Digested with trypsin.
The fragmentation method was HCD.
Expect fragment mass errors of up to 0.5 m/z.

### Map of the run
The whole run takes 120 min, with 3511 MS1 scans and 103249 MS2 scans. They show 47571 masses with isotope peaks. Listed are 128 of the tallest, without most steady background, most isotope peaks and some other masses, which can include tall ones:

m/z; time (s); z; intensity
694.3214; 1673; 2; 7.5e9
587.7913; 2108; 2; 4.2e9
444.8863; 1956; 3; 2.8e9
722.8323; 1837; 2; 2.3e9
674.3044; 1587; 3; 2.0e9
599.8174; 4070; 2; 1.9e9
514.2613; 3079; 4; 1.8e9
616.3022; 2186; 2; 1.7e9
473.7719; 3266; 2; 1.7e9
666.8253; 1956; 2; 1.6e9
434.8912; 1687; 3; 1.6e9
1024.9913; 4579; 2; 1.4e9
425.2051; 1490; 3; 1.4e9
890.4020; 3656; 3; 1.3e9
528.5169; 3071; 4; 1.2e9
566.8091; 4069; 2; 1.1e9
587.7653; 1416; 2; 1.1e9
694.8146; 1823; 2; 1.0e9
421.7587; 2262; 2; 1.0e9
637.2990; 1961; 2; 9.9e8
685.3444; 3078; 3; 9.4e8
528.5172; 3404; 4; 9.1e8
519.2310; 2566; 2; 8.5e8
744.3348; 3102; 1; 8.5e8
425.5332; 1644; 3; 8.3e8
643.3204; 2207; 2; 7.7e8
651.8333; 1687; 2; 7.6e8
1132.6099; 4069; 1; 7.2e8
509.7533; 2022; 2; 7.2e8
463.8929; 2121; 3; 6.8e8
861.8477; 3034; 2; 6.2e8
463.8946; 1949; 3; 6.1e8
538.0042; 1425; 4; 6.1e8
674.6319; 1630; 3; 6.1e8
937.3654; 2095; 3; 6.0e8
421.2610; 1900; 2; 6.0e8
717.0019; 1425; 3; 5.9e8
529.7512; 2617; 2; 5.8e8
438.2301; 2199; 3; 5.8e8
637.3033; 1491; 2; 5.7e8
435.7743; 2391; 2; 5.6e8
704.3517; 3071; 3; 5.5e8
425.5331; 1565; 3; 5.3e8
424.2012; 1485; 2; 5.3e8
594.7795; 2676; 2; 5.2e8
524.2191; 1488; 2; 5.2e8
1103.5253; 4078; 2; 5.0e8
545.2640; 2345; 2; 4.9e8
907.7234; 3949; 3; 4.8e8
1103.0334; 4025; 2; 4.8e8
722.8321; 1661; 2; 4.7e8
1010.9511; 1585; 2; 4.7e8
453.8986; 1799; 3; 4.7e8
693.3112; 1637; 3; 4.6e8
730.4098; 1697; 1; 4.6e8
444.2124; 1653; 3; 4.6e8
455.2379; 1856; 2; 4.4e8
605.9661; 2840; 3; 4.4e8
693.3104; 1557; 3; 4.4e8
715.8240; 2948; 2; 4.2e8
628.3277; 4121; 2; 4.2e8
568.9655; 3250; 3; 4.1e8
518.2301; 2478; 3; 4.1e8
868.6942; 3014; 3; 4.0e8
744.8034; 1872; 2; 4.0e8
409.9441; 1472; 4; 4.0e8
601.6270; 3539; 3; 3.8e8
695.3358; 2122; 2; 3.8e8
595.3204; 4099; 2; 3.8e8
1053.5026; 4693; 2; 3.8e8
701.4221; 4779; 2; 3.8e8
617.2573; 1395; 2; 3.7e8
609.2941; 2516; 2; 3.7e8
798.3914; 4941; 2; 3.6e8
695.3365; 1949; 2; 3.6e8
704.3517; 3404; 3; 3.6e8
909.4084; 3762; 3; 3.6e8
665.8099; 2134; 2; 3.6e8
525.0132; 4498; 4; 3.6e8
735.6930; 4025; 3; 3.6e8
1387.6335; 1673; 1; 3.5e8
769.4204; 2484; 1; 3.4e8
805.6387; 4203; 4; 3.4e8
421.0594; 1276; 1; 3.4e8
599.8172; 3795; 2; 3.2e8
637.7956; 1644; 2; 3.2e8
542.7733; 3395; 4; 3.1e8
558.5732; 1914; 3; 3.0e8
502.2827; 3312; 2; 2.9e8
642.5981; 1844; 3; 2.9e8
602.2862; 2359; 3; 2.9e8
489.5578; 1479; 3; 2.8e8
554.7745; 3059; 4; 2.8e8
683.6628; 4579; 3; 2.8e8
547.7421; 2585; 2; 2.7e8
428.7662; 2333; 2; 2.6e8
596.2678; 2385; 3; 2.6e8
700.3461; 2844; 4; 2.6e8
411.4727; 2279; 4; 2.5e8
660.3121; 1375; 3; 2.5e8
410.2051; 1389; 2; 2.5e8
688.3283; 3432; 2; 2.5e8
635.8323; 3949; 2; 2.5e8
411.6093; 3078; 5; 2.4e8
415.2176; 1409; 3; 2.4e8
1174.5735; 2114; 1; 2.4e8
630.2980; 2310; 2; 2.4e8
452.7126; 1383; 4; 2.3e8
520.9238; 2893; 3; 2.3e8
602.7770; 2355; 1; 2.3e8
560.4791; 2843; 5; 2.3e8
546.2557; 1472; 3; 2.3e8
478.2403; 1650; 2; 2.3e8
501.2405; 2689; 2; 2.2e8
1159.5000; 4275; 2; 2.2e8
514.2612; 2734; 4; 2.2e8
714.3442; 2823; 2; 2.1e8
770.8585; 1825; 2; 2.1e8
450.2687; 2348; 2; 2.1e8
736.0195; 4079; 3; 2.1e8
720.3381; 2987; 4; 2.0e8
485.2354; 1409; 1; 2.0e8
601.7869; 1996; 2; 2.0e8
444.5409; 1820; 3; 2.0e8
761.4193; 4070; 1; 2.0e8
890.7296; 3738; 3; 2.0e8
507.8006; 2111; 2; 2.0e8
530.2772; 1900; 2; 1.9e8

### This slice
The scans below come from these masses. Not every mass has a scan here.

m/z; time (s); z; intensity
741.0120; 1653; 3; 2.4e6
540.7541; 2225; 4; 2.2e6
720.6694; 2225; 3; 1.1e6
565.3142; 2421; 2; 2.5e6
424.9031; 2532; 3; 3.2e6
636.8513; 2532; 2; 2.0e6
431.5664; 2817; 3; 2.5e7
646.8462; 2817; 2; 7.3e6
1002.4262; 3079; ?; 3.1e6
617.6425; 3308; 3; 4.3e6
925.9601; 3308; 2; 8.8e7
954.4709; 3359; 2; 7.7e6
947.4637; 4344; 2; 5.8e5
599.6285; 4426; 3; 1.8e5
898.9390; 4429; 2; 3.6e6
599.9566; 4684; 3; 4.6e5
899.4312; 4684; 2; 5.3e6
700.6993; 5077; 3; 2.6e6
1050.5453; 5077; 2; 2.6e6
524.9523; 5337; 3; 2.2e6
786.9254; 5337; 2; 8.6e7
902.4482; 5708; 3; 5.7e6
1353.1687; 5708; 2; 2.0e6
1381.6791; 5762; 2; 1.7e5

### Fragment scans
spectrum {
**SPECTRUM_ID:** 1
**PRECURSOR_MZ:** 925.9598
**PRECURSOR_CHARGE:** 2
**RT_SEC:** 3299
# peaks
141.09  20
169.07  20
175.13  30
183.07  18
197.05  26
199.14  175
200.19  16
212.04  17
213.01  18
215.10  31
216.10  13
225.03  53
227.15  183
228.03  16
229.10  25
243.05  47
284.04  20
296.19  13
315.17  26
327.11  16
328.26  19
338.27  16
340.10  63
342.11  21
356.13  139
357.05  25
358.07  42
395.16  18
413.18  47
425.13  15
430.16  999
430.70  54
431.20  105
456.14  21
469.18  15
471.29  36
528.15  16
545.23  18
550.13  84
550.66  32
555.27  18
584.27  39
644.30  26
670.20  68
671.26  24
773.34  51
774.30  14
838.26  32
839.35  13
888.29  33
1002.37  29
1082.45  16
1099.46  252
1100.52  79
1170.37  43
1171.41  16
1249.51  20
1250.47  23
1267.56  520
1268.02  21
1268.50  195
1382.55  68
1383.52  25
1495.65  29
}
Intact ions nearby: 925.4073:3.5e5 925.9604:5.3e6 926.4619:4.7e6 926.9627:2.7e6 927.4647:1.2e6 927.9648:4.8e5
Likeliest peptide: LLELDPAPNDEVDPGTR
Confidence: near certain, 99%
Alternative assignments: nothing close
Fragment assignments: 175.13 (y1); 430.16 (y4); 545.23 (y5); 644.30 (y6); 773.34 (y7); 888.29 (y8); 1002.37 (y9); 1099.46 (y10); 550.13 (y10(2+)); 1170.37 (y11); 1267.56 (y12); 1382.55 (y13); 1495.65 (y14); 227.15 (b2); 356.13 (b3); 584.27 (b5); 315.17 (y3-18); 413.18 (y4-17); 1249.51 (y12-18); 1250.47 (y12-17); 199.14 (a2); 357.05 (b3 isotope); 774.30 (y7 isotope); 1100.52 (y10 isotope); 1171.41 (y11 isotope); 1383.52 (y13 isotope)

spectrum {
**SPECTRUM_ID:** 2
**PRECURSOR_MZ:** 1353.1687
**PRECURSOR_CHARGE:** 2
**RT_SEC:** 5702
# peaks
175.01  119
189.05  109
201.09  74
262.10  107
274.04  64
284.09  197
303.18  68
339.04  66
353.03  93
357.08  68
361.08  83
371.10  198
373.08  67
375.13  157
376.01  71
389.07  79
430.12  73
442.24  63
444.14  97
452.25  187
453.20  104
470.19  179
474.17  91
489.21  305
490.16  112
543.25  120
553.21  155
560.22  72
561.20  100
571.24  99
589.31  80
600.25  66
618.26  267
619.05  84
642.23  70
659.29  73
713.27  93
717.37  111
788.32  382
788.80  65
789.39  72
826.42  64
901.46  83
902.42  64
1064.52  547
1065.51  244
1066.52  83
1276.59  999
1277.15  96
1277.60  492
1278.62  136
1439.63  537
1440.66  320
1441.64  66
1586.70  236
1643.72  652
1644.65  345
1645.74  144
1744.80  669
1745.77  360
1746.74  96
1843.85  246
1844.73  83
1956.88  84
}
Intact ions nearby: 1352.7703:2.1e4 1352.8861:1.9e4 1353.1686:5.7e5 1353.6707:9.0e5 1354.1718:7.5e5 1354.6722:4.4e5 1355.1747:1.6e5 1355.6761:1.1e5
Likeliest peptide: STLSVTC[Carbamidomethyl]LVTGFYPDYIAVEWQR
Confidence: near certain, 99%
Alternative assignments: nothing close
Fragment assignments: 175.01 (y1); 303.18 (y2); 489.21 (y3); 618.26 (y4); 717.37 (y5); 788.32 (y6); 901.46 (y7); 1064.52 (y8); 1276.59 (y10); 1439.63 (y11); 1586.70 (y12); 1643.72 (y13); 1744.80 (y14); 1843.85 (y15); 1956.88 (y16); 189.05 (b2); 389.07 (b4); 589.31 (b6); 600.25 (y4-18); 284.09 (b3-18); 371.10 (b4-18); 470.19 (b5-18); 571.24 (b6-18); 274.04 (a3); 361.08 (a4); 561.20 (a6); 490.16 (y3 isotope); 1065.51 (y8 isotope); 1440.66 (y11 isotope); 1644.65 (y13 isotope); 1745.77 (y14 isotope); 1844.73 (y15 isotope)

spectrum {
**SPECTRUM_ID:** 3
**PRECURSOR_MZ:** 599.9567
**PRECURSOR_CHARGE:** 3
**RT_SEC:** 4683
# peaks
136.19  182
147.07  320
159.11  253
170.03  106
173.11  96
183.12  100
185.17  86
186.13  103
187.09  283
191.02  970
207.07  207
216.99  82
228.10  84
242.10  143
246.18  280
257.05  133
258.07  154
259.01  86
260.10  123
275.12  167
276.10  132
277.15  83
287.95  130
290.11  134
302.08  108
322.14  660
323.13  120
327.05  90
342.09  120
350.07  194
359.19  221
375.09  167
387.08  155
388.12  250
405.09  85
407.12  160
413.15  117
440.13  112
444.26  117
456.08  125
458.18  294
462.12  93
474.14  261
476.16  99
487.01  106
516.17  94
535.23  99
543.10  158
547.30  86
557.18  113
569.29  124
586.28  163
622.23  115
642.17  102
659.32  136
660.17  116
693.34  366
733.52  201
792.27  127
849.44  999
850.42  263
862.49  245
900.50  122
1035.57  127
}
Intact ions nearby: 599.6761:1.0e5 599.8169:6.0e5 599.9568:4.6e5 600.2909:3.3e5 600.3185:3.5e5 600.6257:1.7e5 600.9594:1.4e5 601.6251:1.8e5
Likeliest peptide: N[Deamidated]GDGEVSFEEFQVLVK
Confidence: near certain, 98%
Alternative assignments: nothing close
Fragment assignments: 147.07 (y1); 246.18 (y2); 359.19 (y3); 458.18 (y4); 586.28 (y5); 733.52 (y6); 862.49 (y7); 173.11 (b2); 474.14 (b5); 327.05 (b4-18); 456.08 (b5-18); 642.17 (b7-18); 260.10 (a3)

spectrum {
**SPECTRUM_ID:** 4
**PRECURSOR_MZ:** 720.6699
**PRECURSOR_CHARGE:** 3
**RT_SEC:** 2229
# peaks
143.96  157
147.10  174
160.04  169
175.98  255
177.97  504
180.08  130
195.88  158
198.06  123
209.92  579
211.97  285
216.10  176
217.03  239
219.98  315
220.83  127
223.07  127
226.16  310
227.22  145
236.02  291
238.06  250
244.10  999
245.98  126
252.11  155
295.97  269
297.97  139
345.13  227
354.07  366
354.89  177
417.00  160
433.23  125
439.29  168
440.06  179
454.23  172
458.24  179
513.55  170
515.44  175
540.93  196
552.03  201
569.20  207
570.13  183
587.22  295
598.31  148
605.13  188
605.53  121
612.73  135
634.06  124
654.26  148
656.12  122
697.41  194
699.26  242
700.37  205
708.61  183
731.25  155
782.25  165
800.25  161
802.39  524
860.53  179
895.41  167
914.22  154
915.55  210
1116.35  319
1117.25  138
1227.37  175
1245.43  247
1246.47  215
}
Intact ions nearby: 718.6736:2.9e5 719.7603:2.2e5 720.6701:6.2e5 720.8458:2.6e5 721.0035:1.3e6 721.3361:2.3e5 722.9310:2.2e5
Likeliest peptide: TDHSEETNSDELSKELTPK
Confidence: near certain, 99%
Alternative assignments: nothing close
Fragment assignments: 147.10 (y1); 244.10 (y2); 345.13 (y3); 458.24 (y4); 587.22 (y5); 802.39 (y7); 915.55 (y8); 731.25 (y13(2+)); 860.53 (y15(2+)); 217.03 (b2); 354.07 (b3); 177.97 (b3(2+)); 699.26 (b6); 800.25 (b7); 914.22 (b8); 1116.35 (b10); 1245.43 (b11); 226.16 (y2-18); 697.41 (y6-18); 782.25 (b7-18); 1227.37 (b11-18); 1117.25 (b10 isotope); 1246.47 (b11 isotope)

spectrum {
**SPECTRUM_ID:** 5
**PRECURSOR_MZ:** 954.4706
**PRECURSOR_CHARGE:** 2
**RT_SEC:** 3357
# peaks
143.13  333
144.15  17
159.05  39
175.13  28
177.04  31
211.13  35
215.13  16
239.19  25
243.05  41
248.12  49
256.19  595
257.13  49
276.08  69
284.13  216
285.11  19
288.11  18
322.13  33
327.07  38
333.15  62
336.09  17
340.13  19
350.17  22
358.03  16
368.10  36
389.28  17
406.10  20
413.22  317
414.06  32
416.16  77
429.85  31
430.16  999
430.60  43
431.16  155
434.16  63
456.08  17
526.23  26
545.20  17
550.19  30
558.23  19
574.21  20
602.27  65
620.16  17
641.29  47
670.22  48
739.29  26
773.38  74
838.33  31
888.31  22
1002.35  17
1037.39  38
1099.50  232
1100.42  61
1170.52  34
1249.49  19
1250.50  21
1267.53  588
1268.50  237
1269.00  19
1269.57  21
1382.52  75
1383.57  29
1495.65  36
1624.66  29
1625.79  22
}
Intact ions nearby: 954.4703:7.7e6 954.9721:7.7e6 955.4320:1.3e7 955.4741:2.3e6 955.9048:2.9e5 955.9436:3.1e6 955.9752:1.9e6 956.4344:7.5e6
Relative to scan 1, this peptide measures about 57.02 Da heavier. Shared peaks include that scan's y7, y8, y10, y10(2+), y11, y12, y13 and y14. Moved by the same mass: that scan's b2 to 284.13, b3 to 413.22, b5 to 641.29.
Likeliest peptide: [Carbamidomethyl]-LLELDPAPNDEVDPGTR
Confidence: likely, 70%
Alternative assignments: nothing close
Fragment assignments: 175.13 (y1); 276.08 (y2); 333.15 (y3); 430.16 (y4); 545.20 (y5); 773.38 (y7); 888.31 (y8); 1099.50 (y10); 550.19 (y10(2+)); 1170.52 (y11); 1267.53 (y12); 1382.52 (y13); 1495.65 (y14); 1624.66 (y15); 284.13 (b2); 413.22 (b3); 526.23 (b4); 641.29 (b5); 1249.49 (y12-18); 1250.50 (y12-17); 739.29 (y14-18(2+)); 143.13 (a1); 256.19 (a2); 414.06 (b3 isotope); 1100.42 (y10 isotope); 1268.50 (y12 isotope); 1383.57 (y13 isotope); 1625.79 (y15 isotope)

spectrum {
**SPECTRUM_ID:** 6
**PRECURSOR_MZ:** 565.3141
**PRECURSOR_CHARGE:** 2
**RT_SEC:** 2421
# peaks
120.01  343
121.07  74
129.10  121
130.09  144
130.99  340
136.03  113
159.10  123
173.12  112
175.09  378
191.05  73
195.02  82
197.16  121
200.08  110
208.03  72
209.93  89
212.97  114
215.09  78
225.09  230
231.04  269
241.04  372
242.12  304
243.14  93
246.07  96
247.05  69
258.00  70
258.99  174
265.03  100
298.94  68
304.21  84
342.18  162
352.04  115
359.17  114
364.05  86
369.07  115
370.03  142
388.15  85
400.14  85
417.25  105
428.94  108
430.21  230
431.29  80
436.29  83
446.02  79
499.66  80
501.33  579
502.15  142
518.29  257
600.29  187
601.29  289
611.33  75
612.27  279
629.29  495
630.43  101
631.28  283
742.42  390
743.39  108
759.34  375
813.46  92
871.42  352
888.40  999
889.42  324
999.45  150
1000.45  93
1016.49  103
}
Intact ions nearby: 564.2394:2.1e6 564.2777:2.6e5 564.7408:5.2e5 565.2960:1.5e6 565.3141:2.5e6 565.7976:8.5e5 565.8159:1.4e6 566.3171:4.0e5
Likeliest peptide: LQEQLTLER
Confidence: near certain, 99%
Alternative assignments: nothing close
Fragment assignments: 175.09 (y1); 304.21 (y2); 417.25 (y3); 518.29 (y4); 631.28 (y5); 759.34 (y6); 888.40 (y7); 1016.49 (y8); 612.27 (b5); 400.14 (y3-17); 871.42 (y7-17); 999.45 (y8-17); 225.09 (b2-17); 889.42 (y7 isotope); 1000.45 (y8-17 isotope)

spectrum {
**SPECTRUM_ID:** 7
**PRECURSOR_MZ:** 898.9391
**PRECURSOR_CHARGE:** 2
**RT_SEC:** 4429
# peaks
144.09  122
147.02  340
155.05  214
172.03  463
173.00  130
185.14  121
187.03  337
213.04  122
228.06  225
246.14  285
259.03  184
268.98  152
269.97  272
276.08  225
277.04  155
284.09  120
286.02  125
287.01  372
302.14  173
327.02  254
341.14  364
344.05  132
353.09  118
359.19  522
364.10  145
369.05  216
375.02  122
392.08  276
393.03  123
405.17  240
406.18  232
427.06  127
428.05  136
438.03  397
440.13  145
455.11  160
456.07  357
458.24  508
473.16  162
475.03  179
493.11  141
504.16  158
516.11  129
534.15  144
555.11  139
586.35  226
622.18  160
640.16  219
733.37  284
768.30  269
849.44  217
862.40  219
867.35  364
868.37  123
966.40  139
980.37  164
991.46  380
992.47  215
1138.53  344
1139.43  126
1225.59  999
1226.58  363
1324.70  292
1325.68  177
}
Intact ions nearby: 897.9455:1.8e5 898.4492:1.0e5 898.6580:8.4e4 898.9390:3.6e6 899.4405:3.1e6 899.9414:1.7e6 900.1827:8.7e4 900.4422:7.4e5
Relative to scan 3, the neutral mass is about 0.98 Da lighter. Shared peaks include scan 3's y1, y2, y3, y4, y5, y6 and y7.
Likeliest peptide: NGDGEVSFEEFQVLVK
Confidence: near certain, 99%
Alternative assignments: nothing close
Fragment assignments: 147.02 (y1); 246.14 (y2); 359.19 (y3); 458.24 (y4); 586.35 (y5); 733.37 (y6); 862.40 (y7); 991.46 (y8); 1138.53 (y9); 1225.59 (y10); 1324.70 (y11); 172.03 (b2); 287.01 (b3); 344.05 (b4); 473.16 (b5); 228.06 (y2-18); 341.14 (y3-18); 155.05 (b2-17); 268.98 (b3-18); 269.97 (b3-17); 327.02 (b4-17); 455.11 (b5-18); 456.07 (b5-17); 555.11 (b6-17); 144.09 (a2); 259.03 (a3); 992.47 (y8 isotope); 1139.43 (y9 isotope); 1226.58 (y10 isotope); 1325.68 (y11 isotope)

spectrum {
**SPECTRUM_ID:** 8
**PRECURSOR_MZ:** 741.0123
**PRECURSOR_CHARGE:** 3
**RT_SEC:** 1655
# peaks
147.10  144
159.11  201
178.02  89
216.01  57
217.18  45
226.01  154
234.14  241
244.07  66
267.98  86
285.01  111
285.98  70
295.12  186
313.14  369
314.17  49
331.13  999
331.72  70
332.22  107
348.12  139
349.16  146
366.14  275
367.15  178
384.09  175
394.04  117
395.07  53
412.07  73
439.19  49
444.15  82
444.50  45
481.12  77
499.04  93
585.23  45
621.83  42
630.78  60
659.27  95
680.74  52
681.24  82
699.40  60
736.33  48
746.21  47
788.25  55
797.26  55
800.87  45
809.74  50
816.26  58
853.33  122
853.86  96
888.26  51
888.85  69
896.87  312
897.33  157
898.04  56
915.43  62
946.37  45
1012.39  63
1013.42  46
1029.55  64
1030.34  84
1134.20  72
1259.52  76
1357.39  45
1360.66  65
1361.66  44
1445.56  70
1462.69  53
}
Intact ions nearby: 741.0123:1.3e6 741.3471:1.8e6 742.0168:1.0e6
Likeliest peptide: QNSVSSEETDDNKQNTLPSK
Confidence: near certain, 99%
Alternative assignments: nothing close
Fragment assignments: 147.10 (y1); 234.14 (y2); 331.13 (y3); 444.15 (y4); 659.27 (y6); 394.04 (y7(2+)); 915.43 (y8); 1029.55 (y9); 1259.52 (y11); 1360.66 (y12); 681.24 (y12(2+)); 809.74 (y14(2+)); 853.33 (y15(2+)); 896.87 (y16(2+)); 216.01 (y2-18); 736.33 (y13-18(2+)); 800.87 (y14-18(2+)); 226.01 (b2-17); 412.07 (b4-17); 499.04 (b5-17); 585.23 (b6-18); 313.14 (b3-17 or y3-18); 1361.66 (y12 isotope)

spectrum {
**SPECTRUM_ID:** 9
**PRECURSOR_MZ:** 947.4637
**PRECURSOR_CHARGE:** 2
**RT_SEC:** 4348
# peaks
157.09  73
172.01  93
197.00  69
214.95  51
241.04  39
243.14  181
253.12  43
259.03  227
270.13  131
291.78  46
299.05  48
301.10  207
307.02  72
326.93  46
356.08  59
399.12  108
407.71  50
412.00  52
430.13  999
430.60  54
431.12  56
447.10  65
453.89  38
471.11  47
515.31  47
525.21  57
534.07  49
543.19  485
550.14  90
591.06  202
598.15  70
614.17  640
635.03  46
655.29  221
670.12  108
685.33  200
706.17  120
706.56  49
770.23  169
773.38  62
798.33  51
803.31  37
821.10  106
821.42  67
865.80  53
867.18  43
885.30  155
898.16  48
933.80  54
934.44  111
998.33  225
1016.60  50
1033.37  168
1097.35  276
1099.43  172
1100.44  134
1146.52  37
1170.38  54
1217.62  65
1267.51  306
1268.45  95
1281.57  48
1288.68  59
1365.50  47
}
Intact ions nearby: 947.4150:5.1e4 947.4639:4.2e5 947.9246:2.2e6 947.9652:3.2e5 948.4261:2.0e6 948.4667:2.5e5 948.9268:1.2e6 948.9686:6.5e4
Compared with scan 1, this peptide measures about 43.01 Da heavier. Recurring here: scan 1's y4, y7, y10, y10(2+), y11 and y12. Shifted by that mass: that scan's b2 to 270.13, b3 to 399.12.
Likeliest peptide: [Carbamyl]-LLELDPAPNDEVDPGTR
Confidence: very likely, 85%
Alternative assignments: nothing close
Fragment assignments: 430.13 (y4); 773.38 (y7); 1099.43 (y10); 550.14 (y10(2+)); 1170.38 (y11); 1267.51 (y12); 270.13 (b2); 399.12 (b3); 259.03 (y2-17); 1365.50 (y13-17); 253.12 (b2-17); 706.17 (b6-18); 1100.44 (y10 isotope); 1268.45 (y12 isotope)

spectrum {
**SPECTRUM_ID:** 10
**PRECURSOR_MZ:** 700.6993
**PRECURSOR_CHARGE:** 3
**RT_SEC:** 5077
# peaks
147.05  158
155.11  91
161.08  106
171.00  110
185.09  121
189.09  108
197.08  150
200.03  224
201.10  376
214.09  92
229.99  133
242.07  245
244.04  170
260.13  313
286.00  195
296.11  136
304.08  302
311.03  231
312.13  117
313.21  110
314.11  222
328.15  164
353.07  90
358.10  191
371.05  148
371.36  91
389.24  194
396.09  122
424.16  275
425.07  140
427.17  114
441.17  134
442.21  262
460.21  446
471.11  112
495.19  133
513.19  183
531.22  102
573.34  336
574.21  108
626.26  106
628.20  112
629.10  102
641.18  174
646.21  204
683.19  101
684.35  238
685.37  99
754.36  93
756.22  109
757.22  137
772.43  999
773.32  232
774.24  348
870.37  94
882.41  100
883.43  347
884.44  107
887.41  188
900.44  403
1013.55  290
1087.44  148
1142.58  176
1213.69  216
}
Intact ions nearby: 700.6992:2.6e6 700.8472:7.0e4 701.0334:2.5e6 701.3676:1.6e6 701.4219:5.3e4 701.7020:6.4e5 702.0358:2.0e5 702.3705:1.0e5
Likeliest peptide: STDLNDQIAELQAQIAELK
Confidence: near certain, 99%
Alternative assignments: nothing close
Fragment assignments: 147.05 (y1); 260.13 (y2); 389.24 (y3); 460.21 (y4); 573.34 (y5); 772.43 (y7); 900.44 (y8); 1013.55 (y9); 1142.58 (y10); 1213.69 (y11); 189.09 (b2); 304.08 (b3); 531.22 (b5); 646.21 (b6); 774.24 (b7); 887.41 (b8); 1087.44 (b10); 442.21 (y4-18); 684.35 (y6-17); 754.36 (y7-18); 883.43 (y8-17); 171.00 (b2-18); 513.19 (b5-18); 628.20 (b6-18); 757.22 (b7-17); 870.37 (b8-17); 161.08 (a2); 574.21 (y5 isotope); 685.37 (y6-17 isotope); 773.32 (y7 isotope); 884.44 (y8-17 isotope)

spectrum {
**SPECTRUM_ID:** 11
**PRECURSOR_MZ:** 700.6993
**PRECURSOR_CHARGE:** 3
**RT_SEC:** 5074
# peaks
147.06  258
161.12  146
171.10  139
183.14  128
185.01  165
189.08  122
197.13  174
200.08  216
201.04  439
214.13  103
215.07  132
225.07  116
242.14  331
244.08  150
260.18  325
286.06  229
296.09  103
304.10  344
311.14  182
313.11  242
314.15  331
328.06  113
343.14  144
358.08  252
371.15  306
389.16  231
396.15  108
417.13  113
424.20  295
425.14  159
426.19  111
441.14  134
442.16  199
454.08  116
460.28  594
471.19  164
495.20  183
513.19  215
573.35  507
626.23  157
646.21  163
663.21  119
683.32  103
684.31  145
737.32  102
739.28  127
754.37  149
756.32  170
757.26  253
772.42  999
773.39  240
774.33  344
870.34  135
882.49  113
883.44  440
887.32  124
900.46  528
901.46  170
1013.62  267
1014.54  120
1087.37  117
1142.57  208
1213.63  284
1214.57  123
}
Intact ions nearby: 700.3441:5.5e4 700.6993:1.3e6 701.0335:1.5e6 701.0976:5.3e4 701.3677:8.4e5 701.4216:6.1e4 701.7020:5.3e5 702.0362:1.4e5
Same precursor as scan 10 and at about the same time. Recurring here: that scan's y2, y4, y5, y7, y8, y9, y10 and y11.
Likeliest peptide: STDLNDQIAELQAQIAELK
Confidence: near certain, 99%
Alternative assignments: nothing close
Fragment assignments: 147.06 (y1); 260.18 (y2); 460.28 (y4); 573.35 (y5); 772.42 (y7); 900.46 (y8); 1013.62 (y9); 1142.57 (y10); 1213.63 (y11); 189.08 (b2); 304.10 (b3); 417.13 (b4); 646.21 (b6); 774.33 (b7); 887.32 (b8); 1087.37 (b10); 242.14 (y2-18); 754.37 (y7-18); 882.49 (y8-18); 883.44 (y8-17); 171.10 (b2-18); 286.06 (b3-18); 513.19 (b5-18); 756.32 (b7-18); 757.26 (b7-17); 870.34 (b8-17); 161.12 (a2); 389.16 (y3 or a4); 773.39 (y7 isotope); 901.46 (y8 isotope); 1014.54 (y9 isotope); 1214.57 (y11 isotope)

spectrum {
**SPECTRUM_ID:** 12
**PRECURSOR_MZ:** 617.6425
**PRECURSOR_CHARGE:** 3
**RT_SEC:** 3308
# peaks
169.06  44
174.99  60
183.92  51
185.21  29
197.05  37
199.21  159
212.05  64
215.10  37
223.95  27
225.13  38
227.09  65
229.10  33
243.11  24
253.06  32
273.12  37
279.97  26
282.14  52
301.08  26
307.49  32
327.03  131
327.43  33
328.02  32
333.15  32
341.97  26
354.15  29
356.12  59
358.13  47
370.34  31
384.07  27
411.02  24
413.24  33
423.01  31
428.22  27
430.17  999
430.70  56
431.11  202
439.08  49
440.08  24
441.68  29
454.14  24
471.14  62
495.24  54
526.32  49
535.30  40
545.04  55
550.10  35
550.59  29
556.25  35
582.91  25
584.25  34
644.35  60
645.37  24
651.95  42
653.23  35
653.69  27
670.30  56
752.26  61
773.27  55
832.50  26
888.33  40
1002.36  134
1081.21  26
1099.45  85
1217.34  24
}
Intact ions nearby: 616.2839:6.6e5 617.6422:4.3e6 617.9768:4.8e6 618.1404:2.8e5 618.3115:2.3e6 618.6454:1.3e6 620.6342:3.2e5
Same neutral mass as scan 1, in a different charge state and at about the same time. The peaks in common include scan 1's b5, y1, y4, y6, y7, y8, y9 and y10.
Likeliest peptide: LLELDPAPNDEVDPGTR
Confidence: near certain, 99%
Alternative assignments: nothing close
Fragment assignments: 174.99 (y1); 333.15 (y3); 430.17 (y4); 644.35 (y6); 773.27 (y7); 888.33 (y8); 1002.36 (y9); 1099.45 (y10); 227.09 (b2); 356.12 (b3); 584.25 (b5); 752.26 (b7); 199.21 (a2); 645.37 (y6 isotope)

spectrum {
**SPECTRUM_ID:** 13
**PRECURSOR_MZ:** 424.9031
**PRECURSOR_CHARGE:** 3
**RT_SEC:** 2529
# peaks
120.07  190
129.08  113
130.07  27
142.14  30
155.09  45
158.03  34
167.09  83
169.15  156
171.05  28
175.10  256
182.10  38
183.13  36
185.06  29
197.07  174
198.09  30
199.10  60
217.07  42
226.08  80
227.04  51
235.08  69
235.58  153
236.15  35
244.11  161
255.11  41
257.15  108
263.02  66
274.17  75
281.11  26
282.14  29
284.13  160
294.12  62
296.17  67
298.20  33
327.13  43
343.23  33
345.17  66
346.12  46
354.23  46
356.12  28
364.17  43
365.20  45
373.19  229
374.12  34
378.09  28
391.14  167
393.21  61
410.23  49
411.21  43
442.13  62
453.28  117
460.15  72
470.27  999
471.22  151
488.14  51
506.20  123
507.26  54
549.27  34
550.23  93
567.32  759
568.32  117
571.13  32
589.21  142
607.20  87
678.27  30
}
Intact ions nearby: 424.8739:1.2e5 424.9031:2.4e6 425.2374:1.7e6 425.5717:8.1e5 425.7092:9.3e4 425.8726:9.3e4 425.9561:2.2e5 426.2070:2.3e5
Likeliest peptide: KDFDTVPPVVR
Confidence: near certain, 99%
Alternative assignments: nothing close
Fragment assignments: 175.10 (y1); 274.17 (y2); 373.19 (y3); 470.27 (y4); 235.58 (y4(2+)); 567.32 (y5); 284.13 (y5(2+)); 244.11 (b2); 391.14 (b3); 506.20 (b4); 607.20 (b5); 158.03 (y1-17); 257.15 (y2-17); 453.28 (y4-17); 226.08 (b2-18); 488.14 (b4-18); 589.21 (b5-18); 550.23 (b10(2+) or y5-17); 120.07 (immonium F); 471.22 (y4 isotope); 507.26 (b4 isotope); 568.32 (y5 isotope)

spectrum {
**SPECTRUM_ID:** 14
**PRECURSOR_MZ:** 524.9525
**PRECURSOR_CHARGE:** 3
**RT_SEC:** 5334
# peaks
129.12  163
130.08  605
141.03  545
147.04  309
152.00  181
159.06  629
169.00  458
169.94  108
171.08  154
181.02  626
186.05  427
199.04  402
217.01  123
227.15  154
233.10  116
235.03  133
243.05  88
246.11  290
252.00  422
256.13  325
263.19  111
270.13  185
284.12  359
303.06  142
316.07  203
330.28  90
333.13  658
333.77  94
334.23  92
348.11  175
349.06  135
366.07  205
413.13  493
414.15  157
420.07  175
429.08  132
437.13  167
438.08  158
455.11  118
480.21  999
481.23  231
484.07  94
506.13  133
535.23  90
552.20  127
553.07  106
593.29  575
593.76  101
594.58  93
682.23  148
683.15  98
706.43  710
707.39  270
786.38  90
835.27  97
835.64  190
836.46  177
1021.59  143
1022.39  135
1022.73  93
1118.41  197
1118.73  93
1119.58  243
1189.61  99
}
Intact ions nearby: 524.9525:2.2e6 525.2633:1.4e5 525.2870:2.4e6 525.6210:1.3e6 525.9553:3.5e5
Likeliest peptide: ANPTAPWELIFSVK
Confidence: near certain, 99%
Alternative assignments: nothing close
Fragment assignments: 147.04 (y1); 246.11 (y2); 333.13 (y3); 480.21 (y4); 593.29 (y5); 706.43 (y6); 1021.59 (y8); 1118.41 (y9); 1189.61 (y10); 186.05 (b2); 455.11 (b5); 552.20 (b6); 316.07 (y3-17); 169.00 (b2-17); 366.07 (b4-18); 437.13 (b5-18); 535.23 (b6-17); 159.06 (immonium W); 481.23 (y4 isotope); 707.39 (y6 isotope)

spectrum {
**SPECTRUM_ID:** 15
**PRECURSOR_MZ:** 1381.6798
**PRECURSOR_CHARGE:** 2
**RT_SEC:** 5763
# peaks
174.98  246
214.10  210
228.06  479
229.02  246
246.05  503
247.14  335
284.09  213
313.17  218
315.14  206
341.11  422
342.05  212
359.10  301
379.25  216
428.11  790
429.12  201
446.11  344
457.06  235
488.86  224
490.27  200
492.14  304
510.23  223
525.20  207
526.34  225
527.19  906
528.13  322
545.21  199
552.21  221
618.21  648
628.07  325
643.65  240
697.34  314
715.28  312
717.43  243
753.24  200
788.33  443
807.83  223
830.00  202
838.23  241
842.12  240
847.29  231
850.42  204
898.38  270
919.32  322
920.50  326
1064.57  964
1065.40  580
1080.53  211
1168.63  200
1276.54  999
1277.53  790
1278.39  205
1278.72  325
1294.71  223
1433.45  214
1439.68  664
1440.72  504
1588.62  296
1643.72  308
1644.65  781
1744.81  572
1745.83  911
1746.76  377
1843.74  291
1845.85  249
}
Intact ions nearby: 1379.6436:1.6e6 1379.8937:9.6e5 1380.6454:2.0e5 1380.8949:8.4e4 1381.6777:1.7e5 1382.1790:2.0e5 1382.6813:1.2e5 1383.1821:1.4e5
Compared with scan 2, the neutral mass is about 57.02 Da heavier. The peaks in common include that scan's y5, y6, y8, y10, y11, y13, y14 and y15. Moved by the same mass: scan 2's b2 to 246.05, b4 to 446.11.
Likeliest peptide: [Carbamidomethyl]-STLSVTC[Carbamidomethyl]LVTGFYPDYIAVEWQR
Confidence: likely, 75%
Alternative assignments: nothing close
Fragment assignments: 174.98 (y1); 618.21 (y4); 717.43 (y5); 788.33 (y6); 1064.57 (y8); 1276.54 (y10); 1439.68 (y11); 1643.72 (y13); 1744.81 (y14); 1843.74 (y15); 246.05 (b2); 359.10 (b3); 446.11 (b4); 545.21 (b5); 919.32 (b8); 228.06 (b2-18); 341.11 (b3-18); 428.11 (b4-18); 527.19 (b5-18); 429.12 (b4-18 isotope); 528.13 (b5-18 isotope); 1065.40 (y8 isotope); 1277.53 (y10 isotope); 1440.72 (y11 isotope)

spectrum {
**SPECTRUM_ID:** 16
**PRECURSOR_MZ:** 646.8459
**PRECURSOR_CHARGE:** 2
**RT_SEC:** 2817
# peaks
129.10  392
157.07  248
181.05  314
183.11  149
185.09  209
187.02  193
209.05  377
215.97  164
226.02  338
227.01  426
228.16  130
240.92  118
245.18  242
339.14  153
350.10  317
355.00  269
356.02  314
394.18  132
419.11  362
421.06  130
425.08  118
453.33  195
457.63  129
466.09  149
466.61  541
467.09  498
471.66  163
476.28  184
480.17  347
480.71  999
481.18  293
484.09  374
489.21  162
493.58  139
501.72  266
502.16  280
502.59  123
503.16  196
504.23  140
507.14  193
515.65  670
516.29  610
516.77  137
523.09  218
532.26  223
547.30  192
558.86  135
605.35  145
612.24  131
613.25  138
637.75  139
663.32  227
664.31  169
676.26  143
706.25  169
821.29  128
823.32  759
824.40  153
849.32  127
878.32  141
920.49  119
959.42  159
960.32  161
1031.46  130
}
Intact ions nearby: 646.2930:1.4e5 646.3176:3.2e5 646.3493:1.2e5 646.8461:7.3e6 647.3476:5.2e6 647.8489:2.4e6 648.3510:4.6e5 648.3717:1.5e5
Likeliest peptide: QDEEKPLHALL
Confidence: near certain, 99%
Alternative assignments: nothing close
Fragment assignments: 245.18 (y2); 453.33 (y4); 663.32 (y6); 920.49 (y8); 502.16 (b4); 226.02 (b2-18); 355.00 (b3-18); 356.02 (b3-17); 484.09 (b4-18); 612.24 (b5-18); 613.25 (b5-17); 959.42 (b8-18); 960.32 (b8-17); 215.97 (a2); 227.01 (b2-17 or y2-18); 1031.46 (b9-17 or y9-18); 637.75 (parent-18(2+))

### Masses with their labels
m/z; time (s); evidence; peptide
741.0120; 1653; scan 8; QNSVSSEETDDNKQNTLPSK
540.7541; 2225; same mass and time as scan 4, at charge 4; TDHSEETNSDELSKELTPK
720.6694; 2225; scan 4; TDHSEETNSDELSKELTPK
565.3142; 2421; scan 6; LQEQLTLER
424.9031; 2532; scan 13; KDFDTVPPVVR
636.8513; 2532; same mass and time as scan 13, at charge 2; KDFDTVPPVVR
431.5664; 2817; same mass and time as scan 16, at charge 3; QDEEKPLHALL
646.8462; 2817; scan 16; QDEEKPLHALL
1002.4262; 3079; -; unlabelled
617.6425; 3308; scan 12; LLELDPAPNDEVDPGTR
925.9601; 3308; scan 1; LLELDPAPNDEVDPGTR
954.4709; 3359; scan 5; [Carbamidomethyl]-LLELDPAPNDEVDPGTR (uncertain)
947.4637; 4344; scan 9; [Carbamyl]-LLELDPAPNDEVDPGTR
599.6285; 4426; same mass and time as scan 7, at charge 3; NGDGEVSFEEFQVLVK
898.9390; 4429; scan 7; NGDGEVSFEEFQVLVK
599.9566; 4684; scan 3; N[Deamidated]GDGEVSFEEFQVLVK
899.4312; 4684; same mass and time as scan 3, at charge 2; N[Deamidated]GDGEVSFEEFQVLVK
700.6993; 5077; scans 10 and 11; STDLNDQIAELQAQIAELK
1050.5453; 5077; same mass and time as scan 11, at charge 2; STDLNDQIAELQAQIAELK
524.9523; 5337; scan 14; ANPTAPWELIFSVK
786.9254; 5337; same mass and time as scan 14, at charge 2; ANPTAPWELIFSVK
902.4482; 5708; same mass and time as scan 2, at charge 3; STLSVTC[Carbamidomethyl]LVTGFYPDYIAVEWQR
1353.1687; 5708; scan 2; STLSVTC[Carbamidomethyl]LVTGFYPDYIAVEWQR
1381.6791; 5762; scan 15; [Carbamidomethyl]-STLSVTC[Carbamidomethyl]LVTGFYPDYIAVEWQR (uncertain)